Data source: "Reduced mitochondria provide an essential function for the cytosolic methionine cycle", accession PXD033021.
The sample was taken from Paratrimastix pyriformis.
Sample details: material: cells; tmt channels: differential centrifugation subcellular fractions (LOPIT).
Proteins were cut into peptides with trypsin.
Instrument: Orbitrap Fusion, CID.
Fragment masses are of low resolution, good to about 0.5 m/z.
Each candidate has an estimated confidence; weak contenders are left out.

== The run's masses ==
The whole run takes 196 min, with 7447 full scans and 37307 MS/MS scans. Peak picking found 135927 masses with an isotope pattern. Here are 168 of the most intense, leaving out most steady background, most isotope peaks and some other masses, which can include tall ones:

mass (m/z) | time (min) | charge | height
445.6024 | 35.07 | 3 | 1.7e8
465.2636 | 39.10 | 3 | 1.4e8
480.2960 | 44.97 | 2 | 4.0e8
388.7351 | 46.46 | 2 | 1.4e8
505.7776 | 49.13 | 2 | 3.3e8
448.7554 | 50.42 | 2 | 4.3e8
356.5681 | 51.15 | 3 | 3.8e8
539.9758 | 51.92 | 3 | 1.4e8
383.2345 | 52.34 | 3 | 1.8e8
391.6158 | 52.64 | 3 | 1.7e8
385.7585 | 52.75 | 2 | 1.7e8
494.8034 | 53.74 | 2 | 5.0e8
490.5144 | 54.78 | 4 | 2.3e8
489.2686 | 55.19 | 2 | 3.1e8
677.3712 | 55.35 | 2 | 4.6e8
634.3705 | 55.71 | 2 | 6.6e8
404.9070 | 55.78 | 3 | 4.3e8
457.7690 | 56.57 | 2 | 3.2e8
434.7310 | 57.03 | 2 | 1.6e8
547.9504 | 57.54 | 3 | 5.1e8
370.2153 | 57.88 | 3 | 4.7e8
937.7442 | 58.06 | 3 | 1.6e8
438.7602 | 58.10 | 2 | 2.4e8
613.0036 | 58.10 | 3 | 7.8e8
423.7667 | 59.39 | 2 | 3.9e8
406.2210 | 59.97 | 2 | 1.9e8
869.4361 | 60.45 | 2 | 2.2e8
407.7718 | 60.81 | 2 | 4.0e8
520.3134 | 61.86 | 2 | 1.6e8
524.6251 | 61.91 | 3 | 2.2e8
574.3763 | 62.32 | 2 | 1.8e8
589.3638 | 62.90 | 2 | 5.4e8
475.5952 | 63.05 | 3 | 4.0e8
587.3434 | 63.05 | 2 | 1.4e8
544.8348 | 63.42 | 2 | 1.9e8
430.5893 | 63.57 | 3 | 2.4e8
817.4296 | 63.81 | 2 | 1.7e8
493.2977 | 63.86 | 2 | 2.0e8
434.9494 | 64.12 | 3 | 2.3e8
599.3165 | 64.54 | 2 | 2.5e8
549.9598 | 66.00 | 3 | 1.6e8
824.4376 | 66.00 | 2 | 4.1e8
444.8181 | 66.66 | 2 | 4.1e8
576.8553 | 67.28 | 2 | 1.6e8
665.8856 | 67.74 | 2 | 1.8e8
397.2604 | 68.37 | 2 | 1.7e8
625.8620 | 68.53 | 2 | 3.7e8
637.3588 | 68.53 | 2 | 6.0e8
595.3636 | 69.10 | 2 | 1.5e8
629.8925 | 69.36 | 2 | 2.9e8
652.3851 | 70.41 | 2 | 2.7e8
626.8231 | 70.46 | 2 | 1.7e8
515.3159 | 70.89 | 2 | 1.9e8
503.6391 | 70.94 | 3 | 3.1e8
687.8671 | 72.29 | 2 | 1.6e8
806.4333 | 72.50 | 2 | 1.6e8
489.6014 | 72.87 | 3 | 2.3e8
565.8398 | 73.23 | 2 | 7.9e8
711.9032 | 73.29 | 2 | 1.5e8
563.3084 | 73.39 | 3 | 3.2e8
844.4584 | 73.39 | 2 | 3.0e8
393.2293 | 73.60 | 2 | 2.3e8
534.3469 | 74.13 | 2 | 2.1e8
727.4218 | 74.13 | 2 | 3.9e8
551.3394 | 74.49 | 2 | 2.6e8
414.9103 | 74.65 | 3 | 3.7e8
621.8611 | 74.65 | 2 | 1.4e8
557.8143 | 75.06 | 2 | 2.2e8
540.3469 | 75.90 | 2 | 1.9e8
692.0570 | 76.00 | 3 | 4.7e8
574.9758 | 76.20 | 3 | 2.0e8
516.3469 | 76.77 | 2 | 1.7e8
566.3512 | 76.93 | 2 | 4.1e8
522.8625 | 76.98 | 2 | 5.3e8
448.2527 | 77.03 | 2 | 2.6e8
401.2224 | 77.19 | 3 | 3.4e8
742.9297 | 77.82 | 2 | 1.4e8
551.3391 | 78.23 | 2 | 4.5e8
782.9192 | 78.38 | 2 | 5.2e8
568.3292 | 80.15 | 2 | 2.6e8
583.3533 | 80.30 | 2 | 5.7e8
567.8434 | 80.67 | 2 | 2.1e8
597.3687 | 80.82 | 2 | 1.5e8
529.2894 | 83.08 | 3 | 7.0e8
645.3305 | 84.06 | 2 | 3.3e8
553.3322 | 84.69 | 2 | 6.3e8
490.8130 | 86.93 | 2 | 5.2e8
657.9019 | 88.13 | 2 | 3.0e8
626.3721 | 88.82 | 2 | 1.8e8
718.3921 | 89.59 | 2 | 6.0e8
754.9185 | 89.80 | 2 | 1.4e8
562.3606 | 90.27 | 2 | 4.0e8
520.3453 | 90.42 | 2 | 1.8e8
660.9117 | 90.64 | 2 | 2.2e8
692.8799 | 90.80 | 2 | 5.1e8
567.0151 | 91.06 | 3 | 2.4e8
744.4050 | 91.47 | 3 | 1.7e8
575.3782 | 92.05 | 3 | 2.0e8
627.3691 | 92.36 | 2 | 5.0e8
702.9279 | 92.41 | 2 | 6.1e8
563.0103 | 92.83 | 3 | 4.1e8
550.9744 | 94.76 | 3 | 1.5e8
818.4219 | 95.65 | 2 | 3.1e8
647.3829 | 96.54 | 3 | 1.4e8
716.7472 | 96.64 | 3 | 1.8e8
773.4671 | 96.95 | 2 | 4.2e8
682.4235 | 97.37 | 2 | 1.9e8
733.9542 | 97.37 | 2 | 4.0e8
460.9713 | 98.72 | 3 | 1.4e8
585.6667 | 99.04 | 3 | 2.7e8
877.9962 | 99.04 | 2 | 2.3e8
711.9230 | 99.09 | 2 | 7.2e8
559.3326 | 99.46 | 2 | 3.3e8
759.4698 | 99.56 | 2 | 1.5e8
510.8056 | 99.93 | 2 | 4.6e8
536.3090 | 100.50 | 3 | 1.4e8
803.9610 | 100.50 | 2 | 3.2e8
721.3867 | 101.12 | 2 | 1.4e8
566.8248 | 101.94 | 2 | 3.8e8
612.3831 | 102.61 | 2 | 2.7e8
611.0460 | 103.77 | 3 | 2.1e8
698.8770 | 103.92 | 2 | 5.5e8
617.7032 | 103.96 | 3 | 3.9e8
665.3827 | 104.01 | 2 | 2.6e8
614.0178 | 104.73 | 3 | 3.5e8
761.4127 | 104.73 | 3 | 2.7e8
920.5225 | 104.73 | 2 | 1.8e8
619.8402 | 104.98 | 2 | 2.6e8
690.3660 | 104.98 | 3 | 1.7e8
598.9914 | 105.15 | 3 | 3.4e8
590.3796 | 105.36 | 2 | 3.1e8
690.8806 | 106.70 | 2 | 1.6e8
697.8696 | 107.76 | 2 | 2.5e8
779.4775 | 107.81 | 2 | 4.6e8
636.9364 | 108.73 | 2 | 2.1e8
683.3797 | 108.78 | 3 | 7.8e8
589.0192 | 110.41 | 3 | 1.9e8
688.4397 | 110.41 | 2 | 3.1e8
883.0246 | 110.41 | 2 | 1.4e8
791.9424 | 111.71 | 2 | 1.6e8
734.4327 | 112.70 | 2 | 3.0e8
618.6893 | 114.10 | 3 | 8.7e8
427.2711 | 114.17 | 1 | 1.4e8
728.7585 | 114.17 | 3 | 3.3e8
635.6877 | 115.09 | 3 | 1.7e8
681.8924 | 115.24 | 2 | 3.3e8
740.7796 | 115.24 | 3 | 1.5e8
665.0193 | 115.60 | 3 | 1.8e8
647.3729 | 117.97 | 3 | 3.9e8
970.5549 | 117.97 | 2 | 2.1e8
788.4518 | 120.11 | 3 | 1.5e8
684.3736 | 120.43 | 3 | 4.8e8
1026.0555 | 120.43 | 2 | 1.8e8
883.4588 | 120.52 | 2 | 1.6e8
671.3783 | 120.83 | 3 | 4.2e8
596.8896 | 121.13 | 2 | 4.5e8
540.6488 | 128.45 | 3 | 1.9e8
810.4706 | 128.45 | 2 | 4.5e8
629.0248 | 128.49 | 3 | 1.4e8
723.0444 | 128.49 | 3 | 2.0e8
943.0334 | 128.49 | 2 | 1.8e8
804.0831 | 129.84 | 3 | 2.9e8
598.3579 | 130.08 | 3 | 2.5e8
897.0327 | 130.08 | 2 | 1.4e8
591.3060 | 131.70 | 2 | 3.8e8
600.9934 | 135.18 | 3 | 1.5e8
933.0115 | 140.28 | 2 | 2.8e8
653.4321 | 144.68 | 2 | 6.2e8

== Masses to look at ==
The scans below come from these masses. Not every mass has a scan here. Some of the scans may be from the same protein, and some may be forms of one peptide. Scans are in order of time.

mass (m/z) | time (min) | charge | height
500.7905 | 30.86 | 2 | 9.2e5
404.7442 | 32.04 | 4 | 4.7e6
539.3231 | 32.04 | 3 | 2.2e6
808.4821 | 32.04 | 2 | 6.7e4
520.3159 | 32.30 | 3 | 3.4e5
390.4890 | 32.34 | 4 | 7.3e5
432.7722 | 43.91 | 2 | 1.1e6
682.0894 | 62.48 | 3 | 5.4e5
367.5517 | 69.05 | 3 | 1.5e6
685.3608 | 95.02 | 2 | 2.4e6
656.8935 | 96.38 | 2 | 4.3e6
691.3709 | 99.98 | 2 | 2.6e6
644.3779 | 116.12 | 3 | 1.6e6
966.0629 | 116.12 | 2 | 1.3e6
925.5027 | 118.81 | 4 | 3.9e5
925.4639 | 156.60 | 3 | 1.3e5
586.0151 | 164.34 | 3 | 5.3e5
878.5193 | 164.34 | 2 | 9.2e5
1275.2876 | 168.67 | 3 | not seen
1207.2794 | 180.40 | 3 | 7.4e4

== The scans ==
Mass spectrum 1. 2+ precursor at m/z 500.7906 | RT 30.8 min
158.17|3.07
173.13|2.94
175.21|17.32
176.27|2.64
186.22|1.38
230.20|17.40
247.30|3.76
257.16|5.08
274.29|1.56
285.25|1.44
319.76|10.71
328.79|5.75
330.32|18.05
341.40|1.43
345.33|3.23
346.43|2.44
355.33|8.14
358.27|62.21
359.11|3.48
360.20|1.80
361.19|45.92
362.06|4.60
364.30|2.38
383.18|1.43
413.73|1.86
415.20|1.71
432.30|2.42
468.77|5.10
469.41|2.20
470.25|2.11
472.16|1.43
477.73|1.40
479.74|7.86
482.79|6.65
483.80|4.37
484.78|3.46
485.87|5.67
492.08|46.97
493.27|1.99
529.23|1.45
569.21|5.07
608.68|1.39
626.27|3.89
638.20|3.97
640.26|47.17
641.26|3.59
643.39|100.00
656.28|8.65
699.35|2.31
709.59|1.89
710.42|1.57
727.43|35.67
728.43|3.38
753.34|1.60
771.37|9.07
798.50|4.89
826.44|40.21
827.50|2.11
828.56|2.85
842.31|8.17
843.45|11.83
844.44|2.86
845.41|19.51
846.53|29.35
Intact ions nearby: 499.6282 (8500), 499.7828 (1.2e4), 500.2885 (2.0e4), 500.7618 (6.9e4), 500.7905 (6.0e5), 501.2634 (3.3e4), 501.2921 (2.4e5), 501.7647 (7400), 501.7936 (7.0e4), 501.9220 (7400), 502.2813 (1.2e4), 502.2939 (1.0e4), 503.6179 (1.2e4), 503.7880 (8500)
Putative peptide: [TMT6plex]-QPNSAVR [almost certain]
Source protein: 40S ribosomal protein S23 (PAPYR_5331, A0ABQ8UK59)
Peaks accounted for: 175.21 y1, 345.33 y3, 432.30 y4, 643.39 y6, 358.27 b1, 569.21 b3, 656.28 b4, 727.43 b5, 826.44 b6, 158.17 y1-17, 257.16 y2-17, 626.27 y6-17, 330.32 a1, 798.50 a6, 492.08 parent-18^2, 359.11 b1+i, 728.43 b5+i, 827.50 b6+i

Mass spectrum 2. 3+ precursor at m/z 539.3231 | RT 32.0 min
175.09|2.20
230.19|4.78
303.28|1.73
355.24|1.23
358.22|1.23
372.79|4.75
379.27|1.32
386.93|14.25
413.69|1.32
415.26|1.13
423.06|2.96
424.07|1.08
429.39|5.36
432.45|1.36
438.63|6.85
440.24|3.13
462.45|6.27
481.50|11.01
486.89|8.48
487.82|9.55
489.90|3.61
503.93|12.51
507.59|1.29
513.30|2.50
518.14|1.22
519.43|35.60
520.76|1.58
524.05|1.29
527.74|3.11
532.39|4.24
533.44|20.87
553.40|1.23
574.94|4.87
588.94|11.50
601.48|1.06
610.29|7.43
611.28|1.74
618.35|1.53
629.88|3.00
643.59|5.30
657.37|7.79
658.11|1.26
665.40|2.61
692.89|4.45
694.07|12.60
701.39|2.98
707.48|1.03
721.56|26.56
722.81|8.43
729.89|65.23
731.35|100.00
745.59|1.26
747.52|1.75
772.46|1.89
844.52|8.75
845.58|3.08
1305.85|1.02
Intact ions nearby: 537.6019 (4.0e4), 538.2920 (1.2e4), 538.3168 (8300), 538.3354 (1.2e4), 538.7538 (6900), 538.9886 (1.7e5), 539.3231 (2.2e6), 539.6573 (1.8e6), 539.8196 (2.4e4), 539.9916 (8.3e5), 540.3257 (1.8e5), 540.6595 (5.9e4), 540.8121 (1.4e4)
Putative peptide: [TMT6plex]-GAGK[TMT6plex]PHGLHAGR [almost certain]
Source protein: 40S ribosomal protein S23 (PAPYR_5331, A0ABQ8UK59)
Peaks accounted for: 175.09 y1, 440.24 y4, 610.29 y6, 844.52 y8, 629.88 y10^2, 665.40 y11^2, 386.93 b4^2, 503.93 b6^2, 532.39 b7^2, 588.94 b8^2, 657.37 b9^2, 692.89 b10^2, 462.45 b10^3, 721.56 b11^2, 481.50 b11^3, 533.44 parent-18^3, 611.28 y6+i, 845.58 y8+i

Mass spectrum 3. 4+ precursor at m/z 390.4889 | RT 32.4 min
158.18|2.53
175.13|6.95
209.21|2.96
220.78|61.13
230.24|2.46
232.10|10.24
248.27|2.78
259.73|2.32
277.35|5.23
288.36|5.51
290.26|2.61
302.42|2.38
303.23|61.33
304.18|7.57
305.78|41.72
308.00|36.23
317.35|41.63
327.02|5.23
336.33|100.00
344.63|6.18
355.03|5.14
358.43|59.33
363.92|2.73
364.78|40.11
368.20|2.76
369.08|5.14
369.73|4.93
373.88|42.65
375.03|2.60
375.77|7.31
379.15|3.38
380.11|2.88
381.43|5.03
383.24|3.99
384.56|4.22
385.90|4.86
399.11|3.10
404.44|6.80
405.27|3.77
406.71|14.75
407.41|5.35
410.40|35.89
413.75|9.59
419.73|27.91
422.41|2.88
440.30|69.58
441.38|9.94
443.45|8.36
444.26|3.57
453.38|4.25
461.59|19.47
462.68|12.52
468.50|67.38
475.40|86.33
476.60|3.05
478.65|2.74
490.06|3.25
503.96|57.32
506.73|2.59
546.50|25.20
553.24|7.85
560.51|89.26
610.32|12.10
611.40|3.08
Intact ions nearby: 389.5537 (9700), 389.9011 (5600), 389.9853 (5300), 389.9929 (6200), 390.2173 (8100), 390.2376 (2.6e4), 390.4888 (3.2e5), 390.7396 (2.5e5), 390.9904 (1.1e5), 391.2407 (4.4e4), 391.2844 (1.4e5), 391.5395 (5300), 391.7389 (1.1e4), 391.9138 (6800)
Compared with scan 2, the neutral mass is about 57.02 Da lighter. Shared peaks include that scan's y1, y4 and y6. Moved by the same mass, divided by the ion's charge: that scan's b6^2 to 475.40 (b5^2 here), b7^2 to 503.96 (b6^2 here), b8^2 to 560.51 (b7^2 here), b10^3 to 443.45 (b9^3 here).
Putative peptide: [TMT6plex]-AGK[TMT6plex]PHGLHAGR [almost certain]
Source protein: 40S ribosomal protein S23 (PAPYR_5331, A0ABQ8UK59)
Peaks accounted for: 175.13 y1, 232.10 y2, 303.23 y3, 440.30 y4, 220.78 y4^2, 610.32 y6, 305.78 y6^2, 406.71 b4^2, 475.40 b5^2, 317.35 b5^3, 503.96 b6^2, 560.51 b7^2, 419.73 b8^3, 443.45 b9^3, 358.43 b3^2 or b2, 441.38 y4+i, 611.40 y6+i

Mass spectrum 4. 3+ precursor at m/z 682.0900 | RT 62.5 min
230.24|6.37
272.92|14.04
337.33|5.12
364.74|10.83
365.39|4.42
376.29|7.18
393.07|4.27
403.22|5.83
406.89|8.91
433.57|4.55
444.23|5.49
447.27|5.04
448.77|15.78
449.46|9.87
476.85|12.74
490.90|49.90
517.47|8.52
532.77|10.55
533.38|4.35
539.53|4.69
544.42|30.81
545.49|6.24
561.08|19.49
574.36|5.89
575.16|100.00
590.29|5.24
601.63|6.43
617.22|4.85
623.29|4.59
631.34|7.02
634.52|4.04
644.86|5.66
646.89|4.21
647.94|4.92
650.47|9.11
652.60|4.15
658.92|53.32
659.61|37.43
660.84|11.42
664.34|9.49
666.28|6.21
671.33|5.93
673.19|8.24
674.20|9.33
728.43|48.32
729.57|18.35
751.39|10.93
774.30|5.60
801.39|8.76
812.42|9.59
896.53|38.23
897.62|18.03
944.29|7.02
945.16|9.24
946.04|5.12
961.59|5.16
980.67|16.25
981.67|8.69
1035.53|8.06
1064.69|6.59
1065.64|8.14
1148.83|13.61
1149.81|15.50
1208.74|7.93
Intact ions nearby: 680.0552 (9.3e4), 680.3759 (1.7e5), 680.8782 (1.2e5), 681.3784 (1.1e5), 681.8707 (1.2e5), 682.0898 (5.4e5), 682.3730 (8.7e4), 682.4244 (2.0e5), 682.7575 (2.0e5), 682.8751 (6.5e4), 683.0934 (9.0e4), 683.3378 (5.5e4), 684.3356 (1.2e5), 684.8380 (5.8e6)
Putative peptide: [TMT6plex]-K[TMT6plex]GPAPAPAPAPSPAK[TMT6plex] [almost certain]
Source protein: Uncharacterized protein (PAPYR_6531, A0ABQ8UEZ3)
Peaks accounted for: 376.29 y1, 447.27 y2, 544.42 y3, 272.92 y3^2, 631.34 y4, 728.43 y5, 364.74 y5^2, 896.53 y7, 448.77 y7^2, 1064.69 y9, 532.77 y9^2, 652.60 y12^2, 812.42 b4, 406.89 b4^2, 980.67 b6, 490.90 b6^2, 539.53 b7^2, 1148.83 b8, 575.16 b8^2, 658.92 b10^2, 751.39 b12^2, 545.49 y3+i, 897.62 y7+i, 981.67 b6+i

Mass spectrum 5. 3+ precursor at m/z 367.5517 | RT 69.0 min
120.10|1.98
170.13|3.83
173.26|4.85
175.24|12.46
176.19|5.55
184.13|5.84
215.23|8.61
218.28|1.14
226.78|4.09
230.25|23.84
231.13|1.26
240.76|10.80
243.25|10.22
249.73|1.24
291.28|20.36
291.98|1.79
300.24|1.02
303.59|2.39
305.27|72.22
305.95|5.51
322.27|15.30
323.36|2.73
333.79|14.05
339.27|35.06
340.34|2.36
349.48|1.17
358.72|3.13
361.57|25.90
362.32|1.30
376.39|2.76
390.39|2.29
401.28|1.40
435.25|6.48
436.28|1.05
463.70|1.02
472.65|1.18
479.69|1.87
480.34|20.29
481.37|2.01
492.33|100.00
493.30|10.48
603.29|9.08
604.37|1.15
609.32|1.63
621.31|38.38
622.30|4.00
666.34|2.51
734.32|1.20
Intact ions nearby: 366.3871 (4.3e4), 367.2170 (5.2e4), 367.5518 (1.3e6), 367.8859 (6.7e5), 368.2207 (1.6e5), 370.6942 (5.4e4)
Putative peptide: [TMT6plex]-HIEGLFR [almost certain]
Source protein: Uncharacterized protein (PAPYR_6531, A0ABQ8UEZ3)
Peaks accounted for: 175.24 y1, 322.27 y2, 435.25 y3, 492.33 y4, 621.31 y5, 184.13 b1^2, 480.34 b2, 240.76 b2^2, 305.27 b3^2, 666.34 b4, 333.79 b4^2, 390.39 b5^2, 603.29 y5-18, 358.72 y6-18^2, 339.27 a1, 361.57 parent-18^3, 436.28 y3+i, 481.37 b2+i, 493.30 y4+i, 604.37 y5-18+i, 622.30 y5+i

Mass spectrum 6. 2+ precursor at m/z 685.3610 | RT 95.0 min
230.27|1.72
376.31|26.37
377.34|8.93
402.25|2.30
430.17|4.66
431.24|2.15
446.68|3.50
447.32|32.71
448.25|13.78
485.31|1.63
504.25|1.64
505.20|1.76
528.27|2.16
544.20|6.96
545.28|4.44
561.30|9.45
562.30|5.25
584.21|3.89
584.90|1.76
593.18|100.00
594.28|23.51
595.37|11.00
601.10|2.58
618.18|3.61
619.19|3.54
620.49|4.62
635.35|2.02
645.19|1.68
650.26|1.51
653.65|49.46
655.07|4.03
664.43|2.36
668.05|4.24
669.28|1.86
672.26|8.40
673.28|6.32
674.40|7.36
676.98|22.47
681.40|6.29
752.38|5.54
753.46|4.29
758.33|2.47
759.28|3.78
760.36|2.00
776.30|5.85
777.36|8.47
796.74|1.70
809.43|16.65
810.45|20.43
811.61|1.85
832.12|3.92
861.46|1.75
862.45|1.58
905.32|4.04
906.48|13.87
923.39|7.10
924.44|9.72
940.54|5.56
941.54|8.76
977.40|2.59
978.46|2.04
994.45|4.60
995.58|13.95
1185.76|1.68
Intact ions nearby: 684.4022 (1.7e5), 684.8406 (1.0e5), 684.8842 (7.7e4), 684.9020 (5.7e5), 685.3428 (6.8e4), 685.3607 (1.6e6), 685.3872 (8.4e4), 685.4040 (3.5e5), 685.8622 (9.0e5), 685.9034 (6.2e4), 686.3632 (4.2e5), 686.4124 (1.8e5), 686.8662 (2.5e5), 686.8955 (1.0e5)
Putative peptide: ANPFMGASFAK[TMT6plex] [almost certain]
Source protein: 40S ribosomal protein S23 (PAPYR_5331, A0ABQ8UK59)
Peaks accounted for: 376.31 y1, 447.32 y2, 681.40 y4, 752.38 y5, 809.43 y6, 940.54 y7, 593.18 y9^2, 430.17 b4, 561.30 b5, 618.18 b6, 776.30 b8, 923.39 b9, 994.45 b10, 664.43 y4-17, 544.20 b5-17, 672.26 b7-17, 758.33 b8-18, 759.28 b8-17, 905.32 b9-18, 906.48 b9-17, 977.40 b10-17, 402.25 a4, 377.34 y1+i, 760.36 b8-17+i, 978.46 b10-17+i

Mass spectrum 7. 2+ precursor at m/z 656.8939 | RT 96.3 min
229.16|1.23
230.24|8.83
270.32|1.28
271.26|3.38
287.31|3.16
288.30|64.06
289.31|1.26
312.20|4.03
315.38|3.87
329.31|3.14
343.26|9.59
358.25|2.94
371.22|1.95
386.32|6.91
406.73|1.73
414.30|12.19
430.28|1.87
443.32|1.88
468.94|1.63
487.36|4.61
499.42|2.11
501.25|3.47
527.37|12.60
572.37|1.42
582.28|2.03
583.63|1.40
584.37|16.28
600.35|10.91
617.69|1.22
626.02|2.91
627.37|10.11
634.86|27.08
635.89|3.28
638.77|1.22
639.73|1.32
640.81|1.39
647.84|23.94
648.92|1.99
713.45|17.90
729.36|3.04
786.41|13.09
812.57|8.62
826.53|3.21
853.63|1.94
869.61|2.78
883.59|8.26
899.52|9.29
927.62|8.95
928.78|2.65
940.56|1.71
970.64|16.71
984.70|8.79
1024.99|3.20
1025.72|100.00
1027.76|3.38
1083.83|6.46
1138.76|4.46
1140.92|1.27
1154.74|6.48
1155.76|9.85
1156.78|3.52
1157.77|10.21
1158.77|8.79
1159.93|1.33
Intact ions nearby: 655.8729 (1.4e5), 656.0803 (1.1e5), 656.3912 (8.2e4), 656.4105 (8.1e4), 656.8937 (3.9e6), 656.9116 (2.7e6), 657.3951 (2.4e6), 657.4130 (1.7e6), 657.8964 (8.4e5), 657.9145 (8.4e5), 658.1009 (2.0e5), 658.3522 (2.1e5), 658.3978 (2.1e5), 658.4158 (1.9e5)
Putative peptide: [TMT6plex]-LALGAPTGDLR [almost certain]
Source protein: CRE-RME-8 protein (PAPYR_609, A0ABQ8UXX0)
Peaks accounted for: 288.30 y2, 729.36 y7, 786.41 y8, 899.52 y9, 970.64 y10, 343.26 b1, 414.30 b2, 527.37 b3, 584.37 b4, 1025.72 b9, 1138.76 b10, 271.26 y2-17, 315.38 a1, 386.32 a2, 499.42 a3, 647.84 parent-18^2

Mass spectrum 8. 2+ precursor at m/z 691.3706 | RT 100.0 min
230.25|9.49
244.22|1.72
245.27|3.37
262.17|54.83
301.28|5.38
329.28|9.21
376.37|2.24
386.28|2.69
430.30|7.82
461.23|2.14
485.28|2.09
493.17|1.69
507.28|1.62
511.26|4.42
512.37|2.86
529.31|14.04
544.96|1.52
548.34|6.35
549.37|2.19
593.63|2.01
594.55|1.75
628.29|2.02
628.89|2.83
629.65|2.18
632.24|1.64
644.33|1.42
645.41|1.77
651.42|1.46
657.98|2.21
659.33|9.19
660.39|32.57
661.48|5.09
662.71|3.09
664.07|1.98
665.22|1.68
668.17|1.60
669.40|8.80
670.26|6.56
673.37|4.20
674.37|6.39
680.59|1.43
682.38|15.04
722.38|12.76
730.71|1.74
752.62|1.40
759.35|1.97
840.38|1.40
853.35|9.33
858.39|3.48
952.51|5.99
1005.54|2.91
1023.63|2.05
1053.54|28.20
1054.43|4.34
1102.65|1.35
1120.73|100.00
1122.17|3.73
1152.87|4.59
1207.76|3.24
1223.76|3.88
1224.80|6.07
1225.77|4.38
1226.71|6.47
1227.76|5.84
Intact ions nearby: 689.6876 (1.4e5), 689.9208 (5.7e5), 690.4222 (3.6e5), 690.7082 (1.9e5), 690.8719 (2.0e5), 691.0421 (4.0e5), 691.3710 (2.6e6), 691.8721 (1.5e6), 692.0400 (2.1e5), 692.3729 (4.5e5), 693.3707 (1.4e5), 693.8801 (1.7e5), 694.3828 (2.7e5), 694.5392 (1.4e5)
Putative peptide: [TMT6plex]-VTVMPTFDSR [almost certain]
Source protein: Uncharacterized protein (PAPYR_6531, A0ABQ8UEZ3)
Peaks accounted for: 262.17 y2, 722.38 y6, 853.35 y7, 952.51 y8, 1053.54 y9, 329.28 b1, 430.30 b2, 529.31 b3, 660.39 b4, 858.39 b6, 1005.54 b7, 1120.73 b8, 1207.76 b9, 1102.65 b8-18, 301.28 a1, 682.38 parent-18^2, 661.48 b4+i, 1054.43 y9+i

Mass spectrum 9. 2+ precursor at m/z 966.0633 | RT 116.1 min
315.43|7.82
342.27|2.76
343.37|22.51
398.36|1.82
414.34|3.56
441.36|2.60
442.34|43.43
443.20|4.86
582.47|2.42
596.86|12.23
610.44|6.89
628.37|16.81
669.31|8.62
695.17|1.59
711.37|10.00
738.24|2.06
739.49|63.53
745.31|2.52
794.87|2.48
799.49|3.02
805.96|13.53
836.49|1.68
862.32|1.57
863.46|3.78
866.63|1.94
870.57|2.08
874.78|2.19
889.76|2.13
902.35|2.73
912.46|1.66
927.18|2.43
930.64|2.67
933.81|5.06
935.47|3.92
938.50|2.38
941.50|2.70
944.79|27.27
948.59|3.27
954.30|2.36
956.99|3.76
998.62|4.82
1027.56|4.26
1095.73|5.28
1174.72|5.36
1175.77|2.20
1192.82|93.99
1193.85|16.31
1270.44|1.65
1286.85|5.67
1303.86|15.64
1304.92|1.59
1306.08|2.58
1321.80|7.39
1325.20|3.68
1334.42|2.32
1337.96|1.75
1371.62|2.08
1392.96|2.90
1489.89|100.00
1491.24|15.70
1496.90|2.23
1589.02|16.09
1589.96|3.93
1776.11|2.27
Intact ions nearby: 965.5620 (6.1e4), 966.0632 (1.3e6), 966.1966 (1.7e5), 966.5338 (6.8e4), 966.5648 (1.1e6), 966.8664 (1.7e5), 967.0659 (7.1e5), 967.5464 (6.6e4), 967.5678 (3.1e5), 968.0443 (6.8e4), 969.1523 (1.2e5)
Putative peptide: [TMT6plex]-IVPAEPPGALEPTAIAR [almost certain]
Source protein: CRE-RME-8 protein (PAPYR_609, A0ABQ8UXX0)
Peaks accounted for: 628.37 y6, 870.57 y8, 941.50 y9, 998.62 y10, 1095.73 y11, 1192.82 y12, 596.86 y12^2, 1321.80 y13, 1392.96 y14, 1489.89 y15, 1589.02 y16, 343.37 b1, 442.34 b2, 739.49 b5, 933.81 b7, 1303.86 b11, 342.27 y3-17, 315.43 a1, 414.34 a2, 582.47 a4, 711.37 a5, 443.20 b2+i, 1193.85 y12+i, 1304.92 b11+i, 1589.96 y16+i

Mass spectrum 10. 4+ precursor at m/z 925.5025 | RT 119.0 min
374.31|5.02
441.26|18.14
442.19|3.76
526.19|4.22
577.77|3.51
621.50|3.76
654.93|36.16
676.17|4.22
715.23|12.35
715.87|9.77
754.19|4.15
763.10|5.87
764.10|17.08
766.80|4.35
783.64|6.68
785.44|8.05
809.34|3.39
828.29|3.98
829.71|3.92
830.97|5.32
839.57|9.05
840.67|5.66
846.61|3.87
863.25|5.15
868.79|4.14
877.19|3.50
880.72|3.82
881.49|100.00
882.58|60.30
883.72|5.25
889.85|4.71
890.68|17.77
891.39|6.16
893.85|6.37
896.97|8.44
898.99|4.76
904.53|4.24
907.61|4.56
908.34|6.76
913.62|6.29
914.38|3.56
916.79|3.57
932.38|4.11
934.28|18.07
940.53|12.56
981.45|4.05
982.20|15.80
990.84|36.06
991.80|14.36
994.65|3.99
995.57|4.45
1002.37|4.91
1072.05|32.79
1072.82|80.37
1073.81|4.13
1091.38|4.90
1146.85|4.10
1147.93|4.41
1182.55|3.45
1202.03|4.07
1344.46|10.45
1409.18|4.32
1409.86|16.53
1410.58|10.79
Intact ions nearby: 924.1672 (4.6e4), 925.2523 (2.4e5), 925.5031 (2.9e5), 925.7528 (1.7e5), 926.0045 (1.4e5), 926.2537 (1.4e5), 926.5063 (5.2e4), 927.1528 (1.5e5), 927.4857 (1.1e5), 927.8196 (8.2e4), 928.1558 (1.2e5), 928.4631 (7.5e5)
Putative peptide: [TMT6plex]-K[TMT6plex]EVEEAGPEVGPVTVYPLYSTLPPQQQQR isolated at M+1 [highly likely]
Source protein: RNA helicase (PAPYR_278, A0ABQ8UVB4)
Peaks accounted for: 881.49 y7, 441.26 y7^2, 994.65 y8, 1182.55 y10, 764.10 b10^2, 890.68 b13^2, 990.84 b15^2, 1072.05 b16^2, 1409.18 b22^2, 882.58 y7+i

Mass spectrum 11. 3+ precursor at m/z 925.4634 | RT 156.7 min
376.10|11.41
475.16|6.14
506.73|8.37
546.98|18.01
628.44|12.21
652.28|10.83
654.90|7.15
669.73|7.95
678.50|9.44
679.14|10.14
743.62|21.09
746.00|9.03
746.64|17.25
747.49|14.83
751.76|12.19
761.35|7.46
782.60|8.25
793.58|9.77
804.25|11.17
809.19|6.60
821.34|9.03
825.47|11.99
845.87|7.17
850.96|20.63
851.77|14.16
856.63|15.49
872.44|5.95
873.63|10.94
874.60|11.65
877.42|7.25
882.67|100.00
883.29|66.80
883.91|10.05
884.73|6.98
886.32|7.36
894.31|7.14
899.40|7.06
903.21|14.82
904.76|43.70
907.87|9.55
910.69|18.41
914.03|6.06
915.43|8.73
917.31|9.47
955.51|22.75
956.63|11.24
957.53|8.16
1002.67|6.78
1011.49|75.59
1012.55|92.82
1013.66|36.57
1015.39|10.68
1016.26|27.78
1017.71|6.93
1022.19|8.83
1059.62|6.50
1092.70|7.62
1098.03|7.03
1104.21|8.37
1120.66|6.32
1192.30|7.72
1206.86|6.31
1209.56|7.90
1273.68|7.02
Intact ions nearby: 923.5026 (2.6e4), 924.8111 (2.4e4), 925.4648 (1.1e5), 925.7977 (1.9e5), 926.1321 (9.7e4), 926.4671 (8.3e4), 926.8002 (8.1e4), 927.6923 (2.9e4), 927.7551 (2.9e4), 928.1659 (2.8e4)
Putative peptide: [TMT6plex]-IGIDDLVHFDFM[Oxidation]DPPAPETLMR [highly likely]
Source protein: RNA helicase (PAPYR_278, A0ABQ8UVB4)
Peaks accounted for: 746.64 y6, 1011.49 y9, 1273.68 y11, 910.69 y15^2, 628.44 b4, 743.62 b5, 856.63 b6, 955.51 b7, 1092.70 b8, 546.98 b8^2, 751.76 b11^2, 882.67 b13^2, 1015.39 b16^2, 873.63 b13-18^2, 956.63 b7+i

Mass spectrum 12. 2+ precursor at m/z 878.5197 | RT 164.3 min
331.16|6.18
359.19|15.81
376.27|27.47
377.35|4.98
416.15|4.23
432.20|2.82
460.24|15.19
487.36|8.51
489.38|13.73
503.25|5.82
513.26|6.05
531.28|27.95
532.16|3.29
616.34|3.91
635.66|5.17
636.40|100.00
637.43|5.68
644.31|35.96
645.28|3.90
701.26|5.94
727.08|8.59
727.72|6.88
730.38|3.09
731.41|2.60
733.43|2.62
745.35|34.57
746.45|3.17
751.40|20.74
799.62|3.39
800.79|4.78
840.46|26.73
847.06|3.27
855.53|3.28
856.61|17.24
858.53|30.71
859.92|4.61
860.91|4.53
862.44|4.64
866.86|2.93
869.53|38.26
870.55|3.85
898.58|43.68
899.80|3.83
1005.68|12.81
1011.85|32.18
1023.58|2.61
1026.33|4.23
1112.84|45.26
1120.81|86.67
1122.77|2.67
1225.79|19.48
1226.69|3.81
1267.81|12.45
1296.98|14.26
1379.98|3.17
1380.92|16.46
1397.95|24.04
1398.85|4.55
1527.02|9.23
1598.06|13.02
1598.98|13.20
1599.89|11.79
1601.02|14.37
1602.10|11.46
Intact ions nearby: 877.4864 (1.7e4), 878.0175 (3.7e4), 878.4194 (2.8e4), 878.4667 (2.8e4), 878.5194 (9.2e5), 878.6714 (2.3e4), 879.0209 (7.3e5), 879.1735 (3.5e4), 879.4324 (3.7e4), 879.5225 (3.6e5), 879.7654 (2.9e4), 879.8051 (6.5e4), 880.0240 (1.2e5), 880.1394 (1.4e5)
Putative peptide: [TMT6plex]-ETALTIFDFLK[TMT6plex] [almost certain]
Source protein: Uncharacterized protein (PAPYR_6531, A0ABQ8UEZ3)
Peaks accounted for: 376.27 y1, 489.38 y2, 636.40 y3, 751.40 y4, 898.58 y5, 1011.85 y6, 1112.84 y7, 1225.79 y8, 1296.98 y9, 1397.95 y10, 359.19 b1, 460.24 b2, 531.28 b3, 644.31 b4, 745.35 b5, 858.53 b6, 1005.68 b7, 1120.81 b8, 1267.81 b9, 733.43 y4-18, 1379.98 y10-18, 513.26 b3-18, 840.46 b6-18, 331.16 a1, 432.20 a2, 503.25 a3, 616.34 a4, 1380.92 b10 or y10-17, 869.53 parent-18^2, 377.35 y1+i, 532.16 b3+i, 637.43 y3+i, 645.28 b4+i, 746.45 b5+i, 1226.69 y8+i, 1398.85 y10+i

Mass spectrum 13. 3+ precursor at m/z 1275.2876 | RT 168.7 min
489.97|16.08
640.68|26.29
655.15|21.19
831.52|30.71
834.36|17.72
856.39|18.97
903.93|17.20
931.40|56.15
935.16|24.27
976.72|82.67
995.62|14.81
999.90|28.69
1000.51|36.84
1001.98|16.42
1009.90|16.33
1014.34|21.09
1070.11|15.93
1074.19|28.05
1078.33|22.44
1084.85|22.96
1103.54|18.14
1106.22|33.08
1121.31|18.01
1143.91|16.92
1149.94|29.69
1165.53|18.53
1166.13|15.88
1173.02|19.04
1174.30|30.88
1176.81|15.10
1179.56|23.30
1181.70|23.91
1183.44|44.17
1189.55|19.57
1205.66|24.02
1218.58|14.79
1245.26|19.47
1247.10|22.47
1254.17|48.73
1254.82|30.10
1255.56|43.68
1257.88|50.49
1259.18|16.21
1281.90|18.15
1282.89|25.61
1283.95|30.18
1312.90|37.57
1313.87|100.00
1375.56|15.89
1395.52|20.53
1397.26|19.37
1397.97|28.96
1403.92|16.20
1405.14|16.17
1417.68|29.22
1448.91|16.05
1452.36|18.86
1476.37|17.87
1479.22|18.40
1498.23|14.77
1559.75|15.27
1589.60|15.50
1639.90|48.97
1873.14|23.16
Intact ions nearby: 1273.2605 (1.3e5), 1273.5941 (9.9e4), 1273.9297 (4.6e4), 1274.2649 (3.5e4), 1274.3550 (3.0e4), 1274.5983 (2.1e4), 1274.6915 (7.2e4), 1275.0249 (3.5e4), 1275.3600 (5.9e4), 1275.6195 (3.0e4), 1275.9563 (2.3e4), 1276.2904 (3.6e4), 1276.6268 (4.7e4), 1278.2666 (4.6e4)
Putative peptide: [TMT6plex]-TC[Carbamidomethyl]TEISPEWLIELAPSYYDM[Oxidation]SNFPTGEAK[TMT6plex] [highly likely]
Source protein: RNA helicase (PAPYR_278, A0ABQ8UVB4)
Peaks accounted for: 831.52 y6, 489.97 y7^2, 1179.56 y9, 976.72 y15^2, 1189.55 y19^2, 1403.92 y22^2, 1452.36 y23^2, 834.36 b5, 1559.75 b11, 1873.14 b14, 1000.51 b7-18, 1183.44 b18-18^2

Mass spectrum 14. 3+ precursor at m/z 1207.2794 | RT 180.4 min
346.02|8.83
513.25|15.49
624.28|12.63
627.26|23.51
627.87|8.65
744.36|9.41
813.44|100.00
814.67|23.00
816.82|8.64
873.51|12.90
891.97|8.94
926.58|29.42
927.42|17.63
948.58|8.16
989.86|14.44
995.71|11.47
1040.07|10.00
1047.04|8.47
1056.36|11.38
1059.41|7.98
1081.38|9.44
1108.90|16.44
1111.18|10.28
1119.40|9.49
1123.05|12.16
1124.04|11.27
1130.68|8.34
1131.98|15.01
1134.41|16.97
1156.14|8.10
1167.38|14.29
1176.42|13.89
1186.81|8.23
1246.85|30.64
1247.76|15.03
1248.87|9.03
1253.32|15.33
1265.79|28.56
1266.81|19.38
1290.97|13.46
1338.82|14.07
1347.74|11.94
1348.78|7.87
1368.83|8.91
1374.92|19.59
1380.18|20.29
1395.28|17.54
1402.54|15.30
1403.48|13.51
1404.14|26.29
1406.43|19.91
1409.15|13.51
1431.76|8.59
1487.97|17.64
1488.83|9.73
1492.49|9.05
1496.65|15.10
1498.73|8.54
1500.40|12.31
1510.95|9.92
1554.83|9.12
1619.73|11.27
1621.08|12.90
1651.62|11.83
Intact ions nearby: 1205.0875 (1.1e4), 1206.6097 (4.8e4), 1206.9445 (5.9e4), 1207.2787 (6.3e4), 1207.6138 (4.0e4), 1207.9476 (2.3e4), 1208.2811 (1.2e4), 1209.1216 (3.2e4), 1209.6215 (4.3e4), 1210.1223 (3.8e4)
Putative peptide: [TMT6plex]-ATEATAVEMLQLYDGTWENPELIWNPQLR isolated at M+2 [highly likely]
Source protein: CRE-RME-8 protein (PAPYR_609, A0ABQ8UXX0)
Peaks accounted for: 513.25 y4, 627.26 y5, 813.44 y6, 926.58 y7, 1265.79 y10, 1123.05 y18^2, 1186.81 y19^2, 873.51 b7, 1246.85 b10, 1374.92 b11, 1487.97 b12, 1496.65 b24^2, 927.42 y7+i, 1247.76 b10+i, 1266.81 y10+i, 1488.83 b12+i

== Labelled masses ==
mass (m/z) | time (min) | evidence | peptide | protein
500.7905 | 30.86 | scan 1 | [TMT6plex]-QPNSAVR | 40S ribosomal protein S23 (A0ABQ8UK59)
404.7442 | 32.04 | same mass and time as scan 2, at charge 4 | [TMT6plex]-GAGK[TMT6plex]PHGLHAGR | 40S ribosomal protein S23 (A0ABQ8UK59)
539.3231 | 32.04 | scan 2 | [TMT6plex]-GAGK[TMT6plex]PHGLHAGR | 40S ribosomal protein S23 (A0ABQ8UK59)
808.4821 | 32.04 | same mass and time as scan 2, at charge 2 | [TMT6plex]-GAGK[TMT6plex]PHGLHAGR | 40S ribosomal protein S23 (A0ABQ8UK59)
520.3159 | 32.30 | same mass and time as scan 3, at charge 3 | [TMT6plex]-AGK[TMT6plex]PHGLHAGR | 40S ribosomal protein S23 (A0ABQ8UK59)
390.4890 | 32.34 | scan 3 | [TMT6plex]-AGK[TMT6plex]PHGLHAGR | 40S ribosomal protein S23 (A0ABQ8UK59)
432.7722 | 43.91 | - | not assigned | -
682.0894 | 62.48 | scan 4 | [TMT6plex]-K[TMT6plex]GPAPAPAPAPSPAK[TMT6plex] | Uncharacterized protein (A0ABQ8UEZ3)
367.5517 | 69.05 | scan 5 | [TMT6plex]-HIEGLFR | Uncharacterized protein (A0ABQ8UEZ3)
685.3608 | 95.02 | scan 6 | ANPFMGASFAK[TMT6plex] | 40S ribosomal protein S23 (A0ABQ8UK59)
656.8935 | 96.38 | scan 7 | [TMT6plex]-LALGAPTGDLR | CRE-RME-8 protein (A0ABQ8UXX0)
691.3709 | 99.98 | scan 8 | [TMT6plex]-VTVMPTFDSR | Uncharacterized protein (A0ABQ8UEZ3)
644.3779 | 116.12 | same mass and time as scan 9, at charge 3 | [TMT6plex]-IVPAEPPGALEPTAIAR | CRE-RME-8 protein (A0ABQ8UXX0)
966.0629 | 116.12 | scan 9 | [TMT6plex]-IVPAEPPGALEPTAIAR | CRE-RME-8 protein (A0ABQ8UXX0)
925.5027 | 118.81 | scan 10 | [TMT6plex]-K[TMT6plex]EVEEAGPEVGPVTVYPLYSTLPPQQQQR isolated at M+1 | RNA helicase (A0ABQ8UVB4)
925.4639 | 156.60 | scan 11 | [TMT6plex]-IGIDDLVHFDFM[Oxidation]DPPAPETLMR | RNA helicase (A0ABQ8UVB4)
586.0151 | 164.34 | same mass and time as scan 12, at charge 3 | [TMT6plex]-ETALTIFDFLK[TMT6plex] | Uncharacterized protein (A0ABQ8UEZ3)
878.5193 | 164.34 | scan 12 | [TMT6plex]-ETALTIFDFLK[TMT6plex] | Uncharacterized protein (A0ABQ8UEZ3)
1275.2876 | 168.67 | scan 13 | [TMT6plex]-TC[Carbamidomethyl]TEISPEWLIELAPSYYDM[Oxidation]SNFPTGEAK[TMT6plex] | RNA helicase (A0ABQ8UVB4)
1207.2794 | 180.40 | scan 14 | [TMT6plex]-ATEATAVEMLQLYDGTWENPELIWNPQLR isolated at M+2 | CRE-RME-8 protein (A0ABQ8UXX0)

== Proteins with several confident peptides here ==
- Scans 1, 2, 3 and 6: 4 peptides of 40S ribosomal protein S23 (PAPYR_5331, A0ABQ8UK59). These scans cover residues 513-524, 551-561 and 574-580 of its 656 residues.
- Scans 4, 5, 8 and 12: 4 peptides of Uncharacterized protein (PAPYR_6531, A0ABQ8UEZ3). These scans cover residues 47-53, 275-289, 810-820 and 863-872 of its 968 residues.
- Scans 7, 9 and 14: 3 peptides of CRE-RME-8 protein (PAPYR_609, A0ABQ8UXX0). These scans cover residues 147-163, 1797-1807 and 1902-1930 of its 2511 residues.
- Scans 10, 11 and 13: 3 peptides of RNA helicase (PAPYR_278, A0ABQ8UVB4). These scans cover residues 1334-1362, 1481-1502 and 1713-1741 of its 1791 residues.